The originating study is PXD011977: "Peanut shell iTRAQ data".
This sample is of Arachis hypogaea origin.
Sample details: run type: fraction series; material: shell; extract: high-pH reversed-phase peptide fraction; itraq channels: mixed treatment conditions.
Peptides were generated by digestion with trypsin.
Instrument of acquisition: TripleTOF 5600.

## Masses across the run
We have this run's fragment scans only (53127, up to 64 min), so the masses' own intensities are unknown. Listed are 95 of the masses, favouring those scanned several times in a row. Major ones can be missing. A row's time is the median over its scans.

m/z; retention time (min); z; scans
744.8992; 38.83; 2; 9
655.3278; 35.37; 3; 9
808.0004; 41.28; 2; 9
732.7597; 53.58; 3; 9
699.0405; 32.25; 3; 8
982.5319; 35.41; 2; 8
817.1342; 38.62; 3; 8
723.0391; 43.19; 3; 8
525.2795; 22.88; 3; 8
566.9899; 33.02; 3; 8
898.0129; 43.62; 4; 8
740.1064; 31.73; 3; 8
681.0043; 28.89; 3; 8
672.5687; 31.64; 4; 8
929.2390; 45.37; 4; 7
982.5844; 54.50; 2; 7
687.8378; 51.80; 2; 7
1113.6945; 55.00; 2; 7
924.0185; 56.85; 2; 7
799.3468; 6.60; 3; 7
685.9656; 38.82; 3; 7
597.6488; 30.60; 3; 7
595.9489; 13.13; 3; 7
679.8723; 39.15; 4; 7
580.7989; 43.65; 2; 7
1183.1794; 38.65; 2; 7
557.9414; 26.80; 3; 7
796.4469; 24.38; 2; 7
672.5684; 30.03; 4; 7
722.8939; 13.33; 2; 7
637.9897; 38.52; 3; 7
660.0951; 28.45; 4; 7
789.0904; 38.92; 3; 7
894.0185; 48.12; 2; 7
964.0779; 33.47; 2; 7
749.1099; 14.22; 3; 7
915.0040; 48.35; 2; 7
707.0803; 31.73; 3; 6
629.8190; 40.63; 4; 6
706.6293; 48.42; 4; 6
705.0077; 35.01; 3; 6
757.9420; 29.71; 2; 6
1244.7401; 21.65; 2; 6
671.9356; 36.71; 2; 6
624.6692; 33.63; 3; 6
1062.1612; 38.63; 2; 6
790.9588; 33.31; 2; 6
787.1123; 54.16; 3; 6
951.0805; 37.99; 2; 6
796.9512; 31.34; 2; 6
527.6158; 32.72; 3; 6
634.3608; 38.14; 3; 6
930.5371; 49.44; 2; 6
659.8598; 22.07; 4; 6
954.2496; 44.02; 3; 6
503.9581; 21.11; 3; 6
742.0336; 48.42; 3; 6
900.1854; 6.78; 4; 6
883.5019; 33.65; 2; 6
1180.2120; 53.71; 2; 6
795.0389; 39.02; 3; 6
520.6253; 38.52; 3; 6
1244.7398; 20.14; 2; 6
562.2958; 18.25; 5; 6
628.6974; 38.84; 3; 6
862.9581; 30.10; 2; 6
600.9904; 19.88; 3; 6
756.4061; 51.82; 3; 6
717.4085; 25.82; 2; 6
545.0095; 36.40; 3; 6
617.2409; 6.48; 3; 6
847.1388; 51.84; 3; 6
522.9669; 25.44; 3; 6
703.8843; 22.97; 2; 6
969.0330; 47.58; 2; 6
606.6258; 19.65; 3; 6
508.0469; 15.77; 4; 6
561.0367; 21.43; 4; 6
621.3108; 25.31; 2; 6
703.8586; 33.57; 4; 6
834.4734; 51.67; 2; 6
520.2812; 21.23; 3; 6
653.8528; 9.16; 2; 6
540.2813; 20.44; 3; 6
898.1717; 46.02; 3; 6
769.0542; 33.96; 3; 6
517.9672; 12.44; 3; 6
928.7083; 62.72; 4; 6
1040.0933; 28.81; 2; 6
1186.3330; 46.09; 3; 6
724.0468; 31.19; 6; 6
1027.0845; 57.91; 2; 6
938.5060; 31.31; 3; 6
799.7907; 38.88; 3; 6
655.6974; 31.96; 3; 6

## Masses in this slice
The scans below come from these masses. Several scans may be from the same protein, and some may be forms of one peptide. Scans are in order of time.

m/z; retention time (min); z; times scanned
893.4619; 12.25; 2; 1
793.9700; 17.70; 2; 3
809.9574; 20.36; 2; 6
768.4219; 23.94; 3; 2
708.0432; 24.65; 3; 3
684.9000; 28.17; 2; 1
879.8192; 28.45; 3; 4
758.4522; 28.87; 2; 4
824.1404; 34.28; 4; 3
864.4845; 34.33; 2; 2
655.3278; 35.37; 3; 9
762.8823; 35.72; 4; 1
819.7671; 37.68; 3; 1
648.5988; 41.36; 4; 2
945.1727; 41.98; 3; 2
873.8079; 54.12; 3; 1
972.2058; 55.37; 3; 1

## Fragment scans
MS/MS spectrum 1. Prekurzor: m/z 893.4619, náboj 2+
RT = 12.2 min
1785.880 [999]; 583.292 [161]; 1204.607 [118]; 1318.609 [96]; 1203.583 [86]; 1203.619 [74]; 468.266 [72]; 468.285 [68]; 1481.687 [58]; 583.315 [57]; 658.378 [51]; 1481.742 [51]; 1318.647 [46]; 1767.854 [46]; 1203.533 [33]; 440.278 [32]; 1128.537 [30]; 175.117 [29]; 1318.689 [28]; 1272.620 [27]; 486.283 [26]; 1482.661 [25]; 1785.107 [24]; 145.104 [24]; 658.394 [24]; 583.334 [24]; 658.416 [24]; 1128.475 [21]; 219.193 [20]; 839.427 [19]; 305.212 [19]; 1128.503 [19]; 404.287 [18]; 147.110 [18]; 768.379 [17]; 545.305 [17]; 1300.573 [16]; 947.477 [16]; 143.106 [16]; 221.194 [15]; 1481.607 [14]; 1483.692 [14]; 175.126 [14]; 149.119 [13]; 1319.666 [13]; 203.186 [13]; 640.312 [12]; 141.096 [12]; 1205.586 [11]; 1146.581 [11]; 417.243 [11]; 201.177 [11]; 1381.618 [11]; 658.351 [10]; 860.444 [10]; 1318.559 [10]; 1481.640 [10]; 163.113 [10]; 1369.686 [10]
Proposed sequence: [iTRAQ8plex]-YN[Deamidated]GQASSDIQLER 90%
Assignments: 175.117 = y1 | 305.212 = whole tag | 417.243 = y3 | 440.278 = a1 | 468.285 = b1 | 545.305 = y4 | 583.292 = b2 | 640.312 = b3 | 658.394 = y5 | 768.379 = b4 | 839.427 = b5 | 860.444 = y7 | 947.477 = y8 | 1128.503 = b8 | 1128.537 = y10-H2O | 1146.581 = y10 | 1203.583 = y11 | 1318.609 = y12 | 1785.880 = precursor

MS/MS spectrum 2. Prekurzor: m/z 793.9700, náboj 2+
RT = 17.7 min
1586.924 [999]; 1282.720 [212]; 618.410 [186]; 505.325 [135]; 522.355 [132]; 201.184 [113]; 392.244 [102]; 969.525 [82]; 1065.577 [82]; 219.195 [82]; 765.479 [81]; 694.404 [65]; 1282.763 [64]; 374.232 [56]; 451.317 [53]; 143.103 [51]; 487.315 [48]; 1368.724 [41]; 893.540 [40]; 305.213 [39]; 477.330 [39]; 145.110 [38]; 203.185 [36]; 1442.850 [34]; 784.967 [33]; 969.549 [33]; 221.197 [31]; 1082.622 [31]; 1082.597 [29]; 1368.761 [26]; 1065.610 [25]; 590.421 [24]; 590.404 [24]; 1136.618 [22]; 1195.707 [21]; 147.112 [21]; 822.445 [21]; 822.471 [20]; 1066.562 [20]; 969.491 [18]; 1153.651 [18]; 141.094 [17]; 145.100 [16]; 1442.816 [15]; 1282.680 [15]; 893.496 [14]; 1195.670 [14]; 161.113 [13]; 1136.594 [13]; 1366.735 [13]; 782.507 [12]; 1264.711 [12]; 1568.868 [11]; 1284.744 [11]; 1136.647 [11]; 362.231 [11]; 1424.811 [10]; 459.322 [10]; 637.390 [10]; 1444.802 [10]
Proposed sequence: [iTRAQ8plex]-SLIFQGDAK[iTRAQ8plex] 99%
Assignments: 305.213 = whole tag | 392.244 = b1 | 451.317 = y1 | 477.330 = a2 | 487.315 = b2-H2O | 505.325 = b2 | 522.355 = y2 | 590.421 = a3 | 618.410 = b3 | 637.390 = y3 | 694.404 = y4 | 765.479 = b4 | 784.967 = precursor-H2O++ | 822.471 = y5 | 893.540 = b5 | 969.525 = y6 | 1065.577 = b7 | 1082.622 = y7 | 1136.618 = b8 | 1195.707 = y8 | 1586.924 = precursor

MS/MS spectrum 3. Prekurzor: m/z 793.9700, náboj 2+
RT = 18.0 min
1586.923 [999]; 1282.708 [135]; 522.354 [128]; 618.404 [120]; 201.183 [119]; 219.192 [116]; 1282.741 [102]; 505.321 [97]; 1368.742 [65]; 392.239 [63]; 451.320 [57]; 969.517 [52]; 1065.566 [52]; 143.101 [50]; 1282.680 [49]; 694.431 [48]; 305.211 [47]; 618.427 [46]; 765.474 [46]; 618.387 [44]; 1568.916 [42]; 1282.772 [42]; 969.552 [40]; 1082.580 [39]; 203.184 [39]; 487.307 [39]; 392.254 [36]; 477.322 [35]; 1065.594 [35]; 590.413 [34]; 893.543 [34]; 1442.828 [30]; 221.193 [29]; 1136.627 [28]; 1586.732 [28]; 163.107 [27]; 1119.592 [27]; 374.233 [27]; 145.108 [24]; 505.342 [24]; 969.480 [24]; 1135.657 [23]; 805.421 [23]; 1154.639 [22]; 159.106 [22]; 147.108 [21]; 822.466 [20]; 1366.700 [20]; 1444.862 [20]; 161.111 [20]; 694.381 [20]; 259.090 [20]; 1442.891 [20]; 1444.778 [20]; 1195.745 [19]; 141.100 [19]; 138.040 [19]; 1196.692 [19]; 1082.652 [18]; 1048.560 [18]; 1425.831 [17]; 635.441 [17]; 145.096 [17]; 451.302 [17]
Same precursor as scan 2 and at about the same time. Shared peaks include that scan's b4, b5, b7, b8, y1, y2, y5 and y6.
Proposed sequence: [iTRAQ8plex]-SLIFQGDAK[iTRAQ8plex] 99%
Assignments: 305.211 = whole tag | 392.239 = b1 | 451.320 = y1 | 505.321 = b2 | 522.354 = y2 | 590.413 = a3 | 618.404 = b3 | 765.474 = b4 | 805.421 = y5-NH3 | 822.466 = y5 | 893.543 = b5 | 969.517 = y6 | 1048.560 = b7-NH3 | 1065.594 = b7 | 1119.592 = b8-NH3 | 1136.627 = b8 | 1586.923 = precursor

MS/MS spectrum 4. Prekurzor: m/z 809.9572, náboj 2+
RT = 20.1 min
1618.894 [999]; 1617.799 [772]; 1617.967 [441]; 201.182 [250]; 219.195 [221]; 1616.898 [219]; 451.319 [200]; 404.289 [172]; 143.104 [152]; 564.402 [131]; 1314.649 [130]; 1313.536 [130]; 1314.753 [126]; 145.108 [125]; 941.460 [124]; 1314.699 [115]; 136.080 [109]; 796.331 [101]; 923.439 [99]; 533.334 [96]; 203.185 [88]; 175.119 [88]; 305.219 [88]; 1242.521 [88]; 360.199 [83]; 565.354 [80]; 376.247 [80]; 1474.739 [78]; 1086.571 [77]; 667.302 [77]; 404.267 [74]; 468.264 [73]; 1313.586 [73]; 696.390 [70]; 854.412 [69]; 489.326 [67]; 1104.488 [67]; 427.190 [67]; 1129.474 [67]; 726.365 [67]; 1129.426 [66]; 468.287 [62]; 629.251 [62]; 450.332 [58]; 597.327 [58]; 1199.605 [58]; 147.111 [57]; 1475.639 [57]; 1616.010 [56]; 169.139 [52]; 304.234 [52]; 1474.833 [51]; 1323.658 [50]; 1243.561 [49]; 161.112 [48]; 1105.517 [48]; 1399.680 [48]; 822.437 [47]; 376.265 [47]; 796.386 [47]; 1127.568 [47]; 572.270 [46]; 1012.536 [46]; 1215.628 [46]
Proposed sequence: [iTRAQ8plex]-VEYNPFNK[iTRAQ8plex] 90%
Assignments: 404.289 = b1 | 451.319 = y1 | 533.334 = b2 | 565.354 = y2 | 696.390 = b3 | 1086.571 = y6 | 1215.628 = y7

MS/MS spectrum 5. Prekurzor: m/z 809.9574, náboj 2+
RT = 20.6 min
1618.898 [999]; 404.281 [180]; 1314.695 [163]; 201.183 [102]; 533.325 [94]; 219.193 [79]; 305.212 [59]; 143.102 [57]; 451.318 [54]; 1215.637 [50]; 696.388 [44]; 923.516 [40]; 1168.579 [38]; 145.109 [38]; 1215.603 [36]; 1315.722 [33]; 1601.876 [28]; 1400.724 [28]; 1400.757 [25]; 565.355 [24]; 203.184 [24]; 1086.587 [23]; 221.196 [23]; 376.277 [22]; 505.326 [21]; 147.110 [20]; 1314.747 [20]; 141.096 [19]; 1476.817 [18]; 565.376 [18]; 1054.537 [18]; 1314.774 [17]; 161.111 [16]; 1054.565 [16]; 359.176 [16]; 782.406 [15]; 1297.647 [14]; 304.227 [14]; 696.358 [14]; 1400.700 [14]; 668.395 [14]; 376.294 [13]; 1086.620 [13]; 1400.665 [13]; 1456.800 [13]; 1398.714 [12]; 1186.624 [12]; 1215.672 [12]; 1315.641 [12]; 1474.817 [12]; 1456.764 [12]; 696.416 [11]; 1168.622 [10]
The same precursor as scan 4. The peaks in common include scan 4's b1, b2, b3, y1, y2, y6 and y7.
Proposed sequence: [iTRAQ8plex]-VEYNPFNK[iTRAQ8plex] 95%
Assignments: 305.212 = whole tag | 404.281 = b1 | 451.318 = y1 | 505.326 = a2 | 533.325 = b2 | 565.355 = y2 | 668.395 = a3 | 696.388 = b3 | 923.516 = y5 | 1054.565 = b6 | 1086.587 = y6 | 1168.579 = b7 | 1215.637 = y7 | 1618.898 = precursor

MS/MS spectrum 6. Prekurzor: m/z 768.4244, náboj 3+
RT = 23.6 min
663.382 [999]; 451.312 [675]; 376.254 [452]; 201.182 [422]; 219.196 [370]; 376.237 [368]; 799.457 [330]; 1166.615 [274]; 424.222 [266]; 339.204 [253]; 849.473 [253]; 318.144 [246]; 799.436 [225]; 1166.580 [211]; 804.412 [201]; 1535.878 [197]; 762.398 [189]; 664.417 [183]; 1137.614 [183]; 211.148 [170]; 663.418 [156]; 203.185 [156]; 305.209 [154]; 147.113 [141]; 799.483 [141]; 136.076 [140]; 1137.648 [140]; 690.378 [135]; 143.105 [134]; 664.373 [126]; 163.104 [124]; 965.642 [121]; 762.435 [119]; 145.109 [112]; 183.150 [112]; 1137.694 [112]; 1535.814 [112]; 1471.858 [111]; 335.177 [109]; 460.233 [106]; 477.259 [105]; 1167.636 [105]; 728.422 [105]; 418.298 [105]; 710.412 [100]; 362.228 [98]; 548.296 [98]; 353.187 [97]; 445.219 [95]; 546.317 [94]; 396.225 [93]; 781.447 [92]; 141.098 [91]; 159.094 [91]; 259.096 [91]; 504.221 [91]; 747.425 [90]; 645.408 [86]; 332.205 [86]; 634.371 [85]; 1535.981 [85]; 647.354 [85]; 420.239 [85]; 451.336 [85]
Proposed sequence: [iTRAQ8plex]-APPASAPLQPGYWPDK[iTRAQ8plex] 90%
Assignments: 136.076 = Y immonium | 159.094 = W immonium | 305.209 = whole tag | 318.144 = internal-PGY | 332.205 = y3++ | 339.204 = internal-PLQ | 376.254 = b1 | 396.225 = internal-LQPG | 451.312 = y1 | 504.221 = internal-PGYW | 710.412 = b5-H2O | 728.422 = b5 | 762.435 = precursor-H2O+++ | 781.447 = b6-H2O | 799.457 = b6 | 849.473 = y4 | 1137.648 = b9 | 1166.615 = y7

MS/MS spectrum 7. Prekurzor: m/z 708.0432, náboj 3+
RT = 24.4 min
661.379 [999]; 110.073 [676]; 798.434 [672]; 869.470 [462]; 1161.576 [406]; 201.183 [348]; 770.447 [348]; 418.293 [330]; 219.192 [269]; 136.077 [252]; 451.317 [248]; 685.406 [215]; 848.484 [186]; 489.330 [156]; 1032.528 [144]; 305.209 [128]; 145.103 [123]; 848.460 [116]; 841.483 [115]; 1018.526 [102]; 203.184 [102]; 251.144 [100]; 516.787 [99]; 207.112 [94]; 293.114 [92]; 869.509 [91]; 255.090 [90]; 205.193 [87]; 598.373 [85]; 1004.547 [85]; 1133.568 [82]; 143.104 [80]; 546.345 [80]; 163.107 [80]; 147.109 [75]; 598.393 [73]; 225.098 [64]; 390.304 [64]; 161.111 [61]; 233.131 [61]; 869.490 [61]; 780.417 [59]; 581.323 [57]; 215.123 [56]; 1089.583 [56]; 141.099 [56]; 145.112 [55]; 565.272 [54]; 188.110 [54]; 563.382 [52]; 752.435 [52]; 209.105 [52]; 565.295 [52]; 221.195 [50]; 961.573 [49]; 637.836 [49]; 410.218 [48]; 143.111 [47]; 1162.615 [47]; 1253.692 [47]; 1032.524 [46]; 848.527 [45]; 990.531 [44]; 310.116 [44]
Proposed sequence: [iTRAQ8plex]-LAGDHAYEIYSFK[iTRAQ8plex] 99%
Assignments: 110.073 = H immonium | 136.077 = Y immonium | 293.114 = internal-YE | 305.209 = whole tag | 390.304 = a1 | 418.293 = b1 | 451.317 = y1 | 489.330 = b2 | 546.345 = b3 | 598.393 = y2 | 637.836 = b9++ | 661.379 = b4 | 685.406 = y3 | 780.417 = b5-H2O | 798.434 = b5 | 841.483 = a6 | 848.484 = y4 | 869.470 = b6 | 961.573 = y5 | 1032.528 = b7 | 1161.576 = b8 | 1253.692 = y7

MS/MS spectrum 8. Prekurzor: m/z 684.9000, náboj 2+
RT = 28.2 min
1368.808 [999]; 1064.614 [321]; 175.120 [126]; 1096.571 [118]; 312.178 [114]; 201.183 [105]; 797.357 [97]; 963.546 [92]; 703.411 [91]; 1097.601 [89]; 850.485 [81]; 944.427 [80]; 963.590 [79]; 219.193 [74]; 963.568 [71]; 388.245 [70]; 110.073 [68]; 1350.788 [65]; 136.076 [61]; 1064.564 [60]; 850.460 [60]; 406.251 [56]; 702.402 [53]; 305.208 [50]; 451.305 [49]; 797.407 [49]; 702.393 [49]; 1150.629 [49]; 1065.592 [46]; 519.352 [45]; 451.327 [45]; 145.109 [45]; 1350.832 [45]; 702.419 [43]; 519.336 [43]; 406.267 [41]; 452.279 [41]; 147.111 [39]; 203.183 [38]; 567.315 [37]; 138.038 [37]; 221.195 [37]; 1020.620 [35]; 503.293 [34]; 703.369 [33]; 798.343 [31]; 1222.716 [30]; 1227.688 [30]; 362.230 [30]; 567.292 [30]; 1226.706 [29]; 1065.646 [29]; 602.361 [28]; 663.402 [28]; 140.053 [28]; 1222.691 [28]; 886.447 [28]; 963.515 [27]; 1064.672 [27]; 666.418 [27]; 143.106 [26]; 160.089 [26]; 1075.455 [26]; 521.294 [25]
Proposed sequence: [iTRAQ8plex]-TLFTVGSLAR 90%
Assignments: 175.120 = y1 | 406.267 = b1 | 503.293 = y5 | 519.352 = b2 | 602.361 = y6 | 666.418 = b3 | 703.411 = y7 | 850.485 = y8 | 963.568 = y9

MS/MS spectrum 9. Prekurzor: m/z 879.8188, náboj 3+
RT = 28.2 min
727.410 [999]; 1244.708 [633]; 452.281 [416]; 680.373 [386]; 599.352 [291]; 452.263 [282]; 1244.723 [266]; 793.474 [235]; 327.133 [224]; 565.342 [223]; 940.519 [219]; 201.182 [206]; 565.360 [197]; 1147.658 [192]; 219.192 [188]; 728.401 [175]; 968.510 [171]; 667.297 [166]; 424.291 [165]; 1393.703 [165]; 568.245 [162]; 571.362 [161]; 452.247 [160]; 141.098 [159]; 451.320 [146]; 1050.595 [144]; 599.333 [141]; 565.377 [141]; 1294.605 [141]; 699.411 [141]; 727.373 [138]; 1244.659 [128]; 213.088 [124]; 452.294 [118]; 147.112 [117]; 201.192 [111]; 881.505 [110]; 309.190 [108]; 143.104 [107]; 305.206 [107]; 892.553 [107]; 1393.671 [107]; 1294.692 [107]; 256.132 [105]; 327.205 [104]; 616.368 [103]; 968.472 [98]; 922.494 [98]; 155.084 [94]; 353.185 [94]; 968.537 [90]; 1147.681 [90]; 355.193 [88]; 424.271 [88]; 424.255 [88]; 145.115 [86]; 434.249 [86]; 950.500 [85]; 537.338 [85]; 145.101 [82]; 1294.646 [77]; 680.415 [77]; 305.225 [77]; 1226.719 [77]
Proposed sequence: [iTRAQ8plex]-FFQPGSPDNVPPGTVIDNK[iTRAQ8plex] 99%
Assignments: 256.132 = internal-PGT | 327.133 = internal-PDN | 353.185 = internal-PPGT | 424.291 = a1 | 451.320 = y1 | 452.281 = b1 | 565.360 = y2 | 571.362 = a2 | 599.352 = b2 | 699.411 = a3 | 727.410 = b3 | 793.474 = y4 | 892.553 = y5 | 940.519 = a6 | 950.500 = b6-H2O | 968.510 = b6 | 1050.595 = y7 | 1147.658 = y8 | 1226.719 = y9-H2O | 1244.723 = y9 | 1294.646 = b9 | 1393.703 = b10

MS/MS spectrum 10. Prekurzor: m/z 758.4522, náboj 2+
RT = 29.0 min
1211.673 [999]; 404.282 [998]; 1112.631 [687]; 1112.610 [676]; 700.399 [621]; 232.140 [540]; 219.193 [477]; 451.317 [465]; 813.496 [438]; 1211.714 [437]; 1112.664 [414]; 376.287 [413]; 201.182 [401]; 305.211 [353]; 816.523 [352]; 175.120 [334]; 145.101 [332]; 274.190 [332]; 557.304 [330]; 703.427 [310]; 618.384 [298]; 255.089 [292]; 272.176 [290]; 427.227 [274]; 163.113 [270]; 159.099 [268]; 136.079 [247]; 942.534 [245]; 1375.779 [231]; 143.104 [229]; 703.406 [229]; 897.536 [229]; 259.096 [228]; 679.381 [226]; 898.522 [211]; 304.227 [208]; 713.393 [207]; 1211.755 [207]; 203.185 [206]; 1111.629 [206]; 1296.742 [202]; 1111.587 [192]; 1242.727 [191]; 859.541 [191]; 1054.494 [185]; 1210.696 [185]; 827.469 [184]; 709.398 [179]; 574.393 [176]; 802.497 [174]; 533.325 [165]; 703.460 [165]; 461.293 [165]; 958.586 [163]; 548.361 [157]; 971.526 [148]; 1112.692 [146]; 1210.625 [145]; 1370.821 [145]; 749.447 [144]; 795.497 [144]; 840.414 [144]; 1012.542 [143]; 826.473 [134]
Proposed sequence: [iTRAQ8plex]-VVDALGVPIDGR via the M+1 peak 85% or something else 15%
Assignments: 175.120 = y1 | 232.140 = y2 | 305.211 = whole tag | 376.287 = a1 | 404.282 = b1 | 557.304 = y5 | 713.393 = y7 | 802.497 = b5 | 826.473 = y8 | 827.469 = y8 iso1 | 958.586 = b7 | 1012.542 = y10

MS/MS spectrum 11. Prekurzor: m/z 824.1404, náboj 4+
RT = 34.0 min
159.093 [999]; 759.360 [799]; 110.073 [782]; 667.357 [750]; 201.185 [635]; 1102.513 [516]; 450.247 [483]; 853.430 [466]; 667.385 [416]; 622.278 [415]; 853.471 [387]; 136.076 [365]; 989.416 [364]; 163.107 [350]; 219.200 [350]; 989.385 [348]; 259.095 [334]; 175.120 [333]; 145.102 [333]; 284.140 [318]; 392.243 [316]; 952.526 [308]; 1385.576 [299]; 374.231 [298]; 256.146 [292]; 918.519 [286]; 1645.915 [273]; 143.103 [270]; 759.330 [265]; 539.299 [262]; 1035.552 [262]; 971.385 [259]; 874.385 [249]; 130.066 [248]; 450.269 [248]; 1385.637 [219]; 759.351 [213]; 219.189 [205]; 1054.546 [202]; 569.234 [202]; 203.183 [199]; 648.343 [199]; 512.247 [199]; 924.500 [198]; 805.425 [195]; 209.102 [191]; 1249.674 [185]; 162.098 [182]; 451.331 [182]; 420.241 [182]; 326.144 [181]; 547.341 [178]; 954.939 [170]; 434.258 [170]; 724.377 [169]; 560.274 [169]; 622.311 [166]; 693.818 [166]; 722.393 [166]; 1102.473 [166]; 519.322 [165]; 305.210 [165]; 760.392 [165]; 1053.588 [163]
Proposed sequence: [iTRAQ8plex]-SFQWVTSHADGTGTEPWLN[Deamidated]DHGDFQR 90%
Assignments: 110.073 = H immonium | 159.093 = W immonium | 175.120 = y1 | 392.243 = b1 | 450.247 = y3 | 667.385 = b3 | 759.351 = y6 | 853.471 = b4 | 874.385 = y7 | 952.526 = b5 | 954.939 = b15++ | 971.385 = y8-H2O | 989.416 = y8 | 1035.552 = b6-H2O | 1053.588 = b6 | 1102.473 = y9 | 1385.637 = y11

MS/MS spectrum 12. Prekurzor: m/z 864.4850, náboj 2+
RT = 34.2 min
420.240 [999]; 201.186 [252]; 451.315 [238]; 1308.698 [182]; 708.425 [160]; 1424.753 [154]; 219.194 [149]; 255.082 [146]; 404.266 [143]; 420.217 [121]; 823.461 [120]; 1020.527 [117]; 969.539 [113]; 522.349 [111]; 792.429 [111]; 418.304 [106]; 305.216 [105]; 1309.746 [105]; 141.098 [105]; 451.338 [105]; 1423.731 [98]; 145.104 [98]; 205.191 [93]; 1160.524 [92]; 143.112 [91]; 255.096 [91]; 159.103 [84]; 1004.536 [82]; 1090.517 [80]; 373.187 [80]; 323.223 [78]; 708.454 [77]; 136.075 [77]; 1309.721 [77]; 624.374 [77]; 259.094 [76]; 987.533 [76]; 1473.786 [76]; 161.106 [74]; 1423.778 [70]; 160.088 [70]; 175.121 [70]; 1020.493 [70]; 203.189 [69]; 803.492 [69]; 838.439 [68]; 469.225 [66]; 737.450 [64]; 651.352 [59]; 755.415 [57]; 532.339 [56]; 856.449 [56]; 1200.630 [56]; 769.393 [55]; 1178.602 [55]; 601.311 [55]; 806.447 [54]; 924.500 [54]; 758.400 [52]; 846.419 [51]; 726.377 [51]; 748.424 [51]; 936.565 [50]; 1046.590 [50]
Proposed sequence: [iTRAQ8plex]-DPFQLDWAK[iTRAQ8plex] 99%
Assignments: 373.187 = internal-PFQ | 420.240 = b1 | 451.315 = y1 | 522.349 = y2 | 708.425 = y3 | 792.429 = b4 | 806.447 = y4-NH3 | 823.461 = y4 | 1020.527 = b6 | 1046.590 = y6-H2O

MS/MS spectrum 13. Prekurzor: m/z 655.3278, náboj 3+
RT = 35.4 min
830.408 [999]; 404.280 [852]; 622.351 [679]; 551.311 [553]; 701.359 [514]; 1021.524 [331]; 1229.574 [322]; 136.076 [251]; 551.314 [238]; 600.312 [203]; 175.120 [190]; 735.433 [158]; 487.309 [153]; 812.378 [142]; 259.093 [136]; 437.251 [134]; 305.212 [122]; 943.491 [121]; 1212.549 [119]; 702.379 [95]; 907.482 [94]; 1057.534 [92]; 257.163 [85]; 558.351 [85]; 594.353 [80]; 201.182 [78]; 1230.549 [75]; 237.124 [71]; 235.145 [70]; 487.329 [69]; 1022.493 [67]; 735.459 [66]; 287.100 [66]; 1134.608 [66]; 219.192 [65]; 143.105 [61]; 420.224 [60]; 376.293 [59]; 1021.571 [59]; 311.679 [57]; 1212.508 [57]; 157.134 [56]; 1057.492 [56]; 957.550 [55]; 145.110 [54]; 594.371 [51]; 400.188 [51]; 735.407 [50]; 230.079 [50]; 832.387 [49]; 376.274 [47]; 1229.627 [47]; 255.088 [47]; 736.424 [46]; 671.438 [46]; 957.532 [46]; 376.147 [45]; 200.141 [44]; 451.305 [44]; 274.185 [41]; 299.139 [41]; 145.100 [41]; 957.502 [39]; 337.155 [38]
Proposed sequence: [iTRAQ8plex]-VM[Oxidation]AIGDNIETYYVR 99%
Assignments: 136.076 = Y immonium | 175.120 = y1 | 230.079 = internal-DN | 257.163 = y2-NH3 | 274.185 = y2 | 305.212 = whole tag | 404.280 = b1 | 420.224 = y3-NH3 | 437.251 = y3 | 551.314 = b2 | 558.351 = b3-CH4SO | 594.353 = a3 | 600.312 = y4 | 622.351 = b3 | 671.438 = b4-CH4SO | 701.359 = y5 | 735.433 = b4 | 830.408 = y6 | 907.482 = b6 | 943.491 = y7 | 957.532 = b7-CH4SO | 1021.524 = b7 | 1057.534 = y8 | 1134.608 = b8 | 1212.549 = y10-NH3 | 1229.574 = y10

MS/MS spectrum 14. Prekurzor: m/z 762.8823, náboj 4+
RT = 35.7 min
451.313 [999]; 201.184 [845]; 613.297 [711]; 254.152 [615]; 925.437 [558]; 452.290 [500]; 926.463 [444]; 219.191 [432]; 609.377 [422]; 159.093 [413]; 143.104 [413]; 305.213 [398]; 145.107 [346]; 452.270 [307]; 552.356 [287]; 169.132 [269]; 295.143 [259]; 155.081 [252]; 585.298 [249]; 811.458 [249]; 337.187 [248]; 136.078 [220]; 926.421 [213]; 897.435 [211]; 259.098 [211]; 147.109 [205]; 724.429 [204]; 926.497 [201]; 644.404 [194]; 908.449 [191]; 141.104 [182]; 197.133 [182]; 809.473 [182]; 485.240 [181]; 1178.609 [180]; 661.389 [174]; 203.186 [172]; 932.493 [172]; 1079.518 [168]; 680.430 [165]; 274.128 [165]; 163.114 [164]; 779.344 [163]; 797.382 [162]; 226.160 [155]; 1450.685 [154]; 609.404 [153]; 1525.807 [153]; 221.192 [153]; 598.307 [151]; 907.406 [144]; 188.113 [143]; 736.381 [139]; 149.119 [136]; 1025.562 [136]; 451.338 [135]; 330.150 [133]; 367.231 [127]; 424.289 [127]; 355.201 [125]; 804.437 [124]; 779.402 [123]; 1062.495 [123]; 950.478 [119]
Proposed sequence: no peptide assigned

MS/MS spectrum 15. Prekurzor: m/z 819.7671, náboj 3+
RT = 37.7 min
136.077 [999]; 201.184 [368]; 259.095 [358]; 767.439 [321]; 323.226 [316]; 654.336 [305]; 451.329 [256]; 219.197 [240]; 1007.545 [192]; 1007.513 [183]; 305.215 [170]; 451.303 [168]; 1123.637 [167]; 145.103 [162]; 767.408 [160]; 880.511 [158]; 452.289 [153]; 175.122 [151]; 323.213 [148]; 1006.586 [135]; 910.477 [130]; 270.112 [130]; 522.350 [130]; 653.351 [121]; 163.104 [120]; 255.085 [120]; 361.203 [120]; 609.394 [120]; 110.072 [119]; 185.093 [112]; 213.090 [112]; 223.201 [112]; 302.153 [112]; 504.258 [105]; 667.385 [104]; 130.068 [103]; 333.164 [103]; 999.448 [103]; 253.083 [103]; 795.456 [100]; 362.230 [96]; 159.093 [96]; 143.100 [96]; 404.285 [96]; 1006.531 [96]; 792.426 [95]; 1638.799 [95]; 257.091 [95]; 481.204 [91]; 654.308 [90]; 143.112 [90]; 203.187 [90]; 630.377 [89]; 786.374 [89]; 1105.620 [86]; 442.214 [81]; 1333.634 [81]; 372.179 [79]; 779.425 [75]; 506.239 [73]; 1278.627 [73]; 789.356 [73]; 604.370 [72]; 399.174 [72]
Proposed sequence: [iTRAQ8plex]-FSN[Deamidated]LIGSVYYPDGESAK[iTRAQ8plex] via the M+1 peak 90%
Assignments: 136.077 = Y immonium | 270.112 = internal-PDG | 305.215 = whole tag | 361.203 = y4-NH3++ | 451.329 = y1 | 452.289 = b1 | 522.350 = y2 | 609.394 = y3 | 654.336 = b3 | 767.439 = b4 | 795.456 = y5 | 880.511 = b5 | 910.477 = y6 | 1006.531 = b7-H2O | 1007.545 = y7 | 1105.620 = b8-H2O | 1123.637 = b8 | 1333.634 = y9

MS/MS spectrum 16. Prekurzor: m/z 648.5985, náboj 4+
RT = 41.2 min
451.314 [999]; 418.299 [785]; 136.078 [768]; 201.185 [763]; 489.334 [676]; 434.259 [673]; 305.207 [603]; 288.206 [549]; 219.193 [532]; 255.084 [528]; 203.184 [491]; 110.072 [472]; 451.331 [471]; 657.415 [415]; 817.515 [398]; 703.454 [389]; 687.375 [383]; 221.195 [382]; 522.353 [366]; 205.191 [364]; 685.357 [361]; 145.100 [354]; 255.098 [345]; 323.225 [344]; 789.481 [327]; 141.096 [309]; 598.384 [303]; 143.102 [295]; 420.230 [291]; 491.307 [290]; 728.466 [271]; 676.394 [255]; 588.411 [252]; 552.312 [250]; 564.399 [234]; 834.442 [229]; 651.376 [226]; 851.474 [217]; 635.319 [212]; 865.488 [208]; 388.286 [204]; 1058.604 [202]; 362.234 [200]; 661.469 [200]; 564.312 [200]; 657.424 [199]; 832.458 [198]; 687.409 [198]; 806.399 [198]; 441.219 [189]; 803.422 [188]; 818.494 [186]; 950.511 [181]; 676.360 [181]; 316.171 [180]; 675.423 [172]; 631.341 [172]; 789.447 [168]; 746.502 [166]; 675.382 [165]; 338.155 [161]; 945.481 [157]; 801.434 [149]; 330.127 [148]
Proposed sequence: [iTRAQ8plex]-LAVSAAVAESVADPFAHEAK[iTRAQ8plex] 90%
Assignments: 110.072 = H immonium | 418.299 = b1 | 451.314 = y1 | 489.334 = b2 | 522.353 = y2 | 552.312 = y7++ | 588.411 = b3 | 657.424 = b4-H2O | 675.423 = b4 | 728.466 = b5-H2O | 817.515 = b6

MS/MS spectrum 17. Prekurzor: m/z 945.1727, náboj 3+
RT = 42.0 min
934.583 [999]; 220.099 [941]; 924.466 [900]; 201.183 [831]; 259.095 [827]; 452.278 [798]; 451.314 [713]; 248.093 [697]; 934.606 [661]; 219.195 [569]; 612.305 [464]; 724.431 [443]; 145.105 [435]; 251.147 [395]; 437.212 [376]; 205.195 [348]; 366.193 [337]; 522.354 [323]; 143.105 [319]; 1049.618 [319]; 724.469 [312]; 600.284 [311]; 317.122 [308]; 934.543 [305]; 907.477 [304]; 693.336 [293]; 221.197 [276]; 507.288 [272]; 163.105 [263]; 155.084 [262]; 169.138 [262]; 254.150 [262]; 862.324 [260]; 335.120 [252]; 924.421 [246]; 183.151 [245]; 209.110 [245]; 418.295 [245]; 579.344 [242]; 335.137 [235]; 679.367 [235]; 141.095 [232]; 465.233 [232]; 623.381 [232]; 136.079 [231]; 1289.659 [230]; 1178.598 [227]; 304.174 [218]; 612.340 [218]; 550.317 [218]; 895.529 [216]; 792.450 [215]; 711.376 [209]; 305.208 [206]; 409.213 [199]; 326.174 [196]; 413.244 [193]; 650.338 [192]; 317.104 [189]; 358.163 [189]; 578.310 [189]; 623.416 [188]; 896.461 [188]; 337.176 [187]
Proposed sequence: no confident match

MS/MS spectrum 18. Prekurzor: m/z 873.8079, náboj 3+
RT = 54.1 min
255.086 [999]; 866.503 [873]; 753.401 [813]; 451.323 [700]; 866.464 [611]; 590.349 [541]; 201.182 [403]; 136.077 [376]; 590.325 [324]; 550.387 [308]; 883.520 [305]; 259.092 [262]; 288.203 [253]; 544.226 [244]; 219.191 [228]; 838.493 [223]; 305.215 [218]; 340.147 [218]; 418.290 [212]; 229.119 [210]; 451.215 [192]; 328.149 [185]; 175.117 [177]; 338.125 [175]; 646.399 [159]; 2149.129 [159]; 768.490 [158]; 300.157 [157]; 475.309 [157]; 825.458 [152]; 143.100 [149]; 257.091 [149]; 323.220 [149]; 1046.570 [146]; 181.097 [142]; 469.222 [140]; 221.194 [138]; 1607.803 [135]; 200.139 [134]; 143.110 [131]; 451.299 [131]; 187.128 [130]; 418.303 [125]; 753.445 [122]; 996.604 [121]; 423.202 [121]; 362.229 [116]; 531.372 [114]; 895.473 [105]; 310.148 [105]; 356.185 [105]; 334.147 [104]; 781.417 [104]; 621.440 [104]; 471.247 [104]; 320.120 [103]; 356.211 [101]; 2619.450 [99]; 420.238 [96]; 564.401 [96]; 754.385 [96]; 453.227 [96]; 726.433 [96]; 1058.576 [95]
Proposed sequence: [iTRAQ8plex]-GLDYIPTETDLTIDFAVK[iTRAQ8plex] 99%
Assignments: 136.077 = Y immonium | 305.215 = whole tag | 328.149 = internal-PTE | 362.229 = b1 | 451.323 = y1 | 475.309 = b2 | 544.226 = internal-PTETD | 550.387 = y2 | 590.349 = b3 | 753.401 = b4 | 768.490 = y4 | 838.493 = a5 | 866.503 = b5 | 883.520 = y5 | 996.604 = y6 | 1046.570 = b7-H2O | 2619.450 = precursor

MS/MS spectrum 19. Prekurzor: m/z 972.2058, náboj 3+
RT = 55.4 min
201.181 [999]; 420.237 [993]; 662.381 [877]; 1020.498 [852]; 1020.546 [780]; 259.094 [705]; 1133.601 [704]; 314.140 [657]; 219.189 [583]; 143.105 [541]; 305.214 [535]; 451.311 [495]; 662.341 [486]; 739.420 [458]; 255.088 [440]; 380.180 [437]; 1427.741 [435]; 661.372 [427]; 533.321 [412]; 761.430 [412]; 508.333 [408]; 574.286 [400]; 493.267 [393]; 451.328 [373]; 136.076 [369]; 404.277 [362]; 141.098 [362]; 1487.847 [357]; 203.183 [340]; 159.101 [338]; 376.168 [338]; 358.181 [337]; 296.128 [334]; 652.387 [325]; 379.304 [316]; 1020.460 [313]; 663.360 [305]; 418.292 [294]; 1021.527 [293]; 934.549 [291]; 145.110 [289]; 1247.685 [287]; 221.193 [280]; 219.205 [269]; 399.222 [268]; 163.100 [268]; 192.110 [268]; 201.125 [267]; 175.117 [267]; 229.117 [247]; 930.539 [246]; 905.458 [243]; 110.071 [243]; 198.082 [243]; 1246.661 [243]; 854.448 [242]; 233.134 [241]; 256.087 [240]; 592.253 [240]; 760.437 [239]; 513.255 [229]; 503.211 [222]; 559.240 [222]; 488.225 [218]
Proposed sequence: [iTRAQ8plex]-DIEVGSDILQLPTDIFDSGSGK[iTRAQ8plex] 99%
Assignments: 399.222 = internal-IEVG | 420.237 = b1 | 451.311 = y1 | 508.333 = y2 | 533.321 = b2 | 574.286 = internal-PTDIF | 652.387 = y4 | 739.420 = y5 | 761.430 = b4 | 854.448 = y6 | 1020.498 = b7 | 1133.601 = b8 | 1246.661 = b9 | 1427.741 = y11 | 1487.847 = b11

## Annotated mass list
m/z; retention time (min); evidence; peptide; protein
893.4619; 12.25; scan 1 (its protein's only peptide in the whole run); [iTRAQ8plex]-YN[Deamidated]GQASSDIQLER; Tubulin beta chain (A0A445CCR6) (rests on one peptide)
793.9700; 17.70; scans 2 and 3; [iTRAQ8plex]-SLIFQGDAK[iTRAQ8plex]; Agglutinin (A0A444XSM6)
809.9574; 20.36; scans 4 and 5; [iTRAQ8plex]-VEYNPFNK[iTRAQ8plex]; Agglutinin (A0A444XSM6)
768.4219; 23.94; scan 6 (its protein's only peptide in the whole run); [iTRAQ8plex]-APPASAPLQPGYWPDK[iTRAQ8plex]; PB1 domain-containing protein (A0A444WXQ5) (rests on one peptide)
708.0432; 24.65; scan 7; [iTRAQ8plex]-LAGDHAYEIYSFK[iTRAQ8plex]; Uncharacterized protein (A0A445D4P4)
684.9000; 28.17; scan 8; [iTRAQ8plex]-TLFTVGSLAR; Protein argonaute (A0A445C479)
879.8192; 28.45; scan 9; [iTRAQ8plex]-FFQPGSPDNVPPGTVIDNK[iTRAQ8plex]; Protein argonaute (A0A445C479)
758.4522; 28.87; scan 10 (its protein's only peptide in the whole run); [iTRAQ8plex]-VVDALGVPIDGR via the M+1 peak; atp1 (rests on one peptide)
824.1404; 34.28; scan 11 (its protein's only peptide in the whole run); [iTRAQ8plex]-SFQWVTSHADGTGTEPWLN[Deamidated]DHGDFQR; Alpha/beta hydrolase fold-3 domain-containing protein (A0A444X3C5) (rests on one peptide)
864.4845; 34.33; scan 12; [iTRAQ8plex]-DPFQLDWAK[iTRAQ8plex]; a variant or close relative of Protein argonaute (A0A445C479)
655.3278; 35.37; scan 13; [iTRAQ8plex]-VM[Oxidation]AIGDNIETYYVR; Uncharacterized protein (A0A445D4P4)
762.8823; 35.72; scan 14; unassigned; -
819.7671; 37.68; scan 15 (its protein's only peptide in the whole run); [iTRAQ8plex]-FSN[Deamidated]LIGSVYYPDGESAK[iTRAQ8plex] via the M+1 peak; Ribonuclease (A0A444ZY78) (rests on one peptide)
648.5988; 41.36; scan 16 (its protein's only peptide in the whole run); [iTRAQ8plex]-LAVSAAVAESVADPFAHEAK[iTRAQ8plex]; Ribonuclease (A0A444ZY78) (rests on one peptide)
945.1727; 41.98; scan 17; unassigned; -
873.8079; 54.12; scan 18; [iTRAQ8plex]-GLDYIPTETDLTIDFAVK[iTRAQ8plex]; Uncharacterized protein (A0A445D4P4)
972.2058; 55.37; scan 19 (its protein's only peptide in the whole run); [iTRAQ8plex]-DIEVGSDILQLPTDIFDSGSGK[iTRAQ8plex]; Peptidase A1 domain-containing protein (A0A444XPA4) (rests on one peptide)

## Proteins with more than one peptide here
- Scans 2, 3, 4 and 5: 2 peptides of Agglutinin (Ahy_B09g099017, A0A444XSM6). These scans cover residues 44-52 and 210-217 of its 302 residues.
- Scans 7, 13 and 18: 3 peptides of Uncharacterized protein (Ahy_A05g023646, A0A445D4P4). These scans cover residues 87-104, 143-155 and 179-192 of its 210 residues.
- Scans 8, 9 and 12: 3 peptides of Protein argonaute (Ahy_A07g031552, A0A445C479) or of its close relatives.
- Scans 15 and 16: 2 peptides of Ribonuclease (Ahy_B03g063846, A0A444ZY78). These scans cover residues 259-278 and 300-316 of its 983 residues.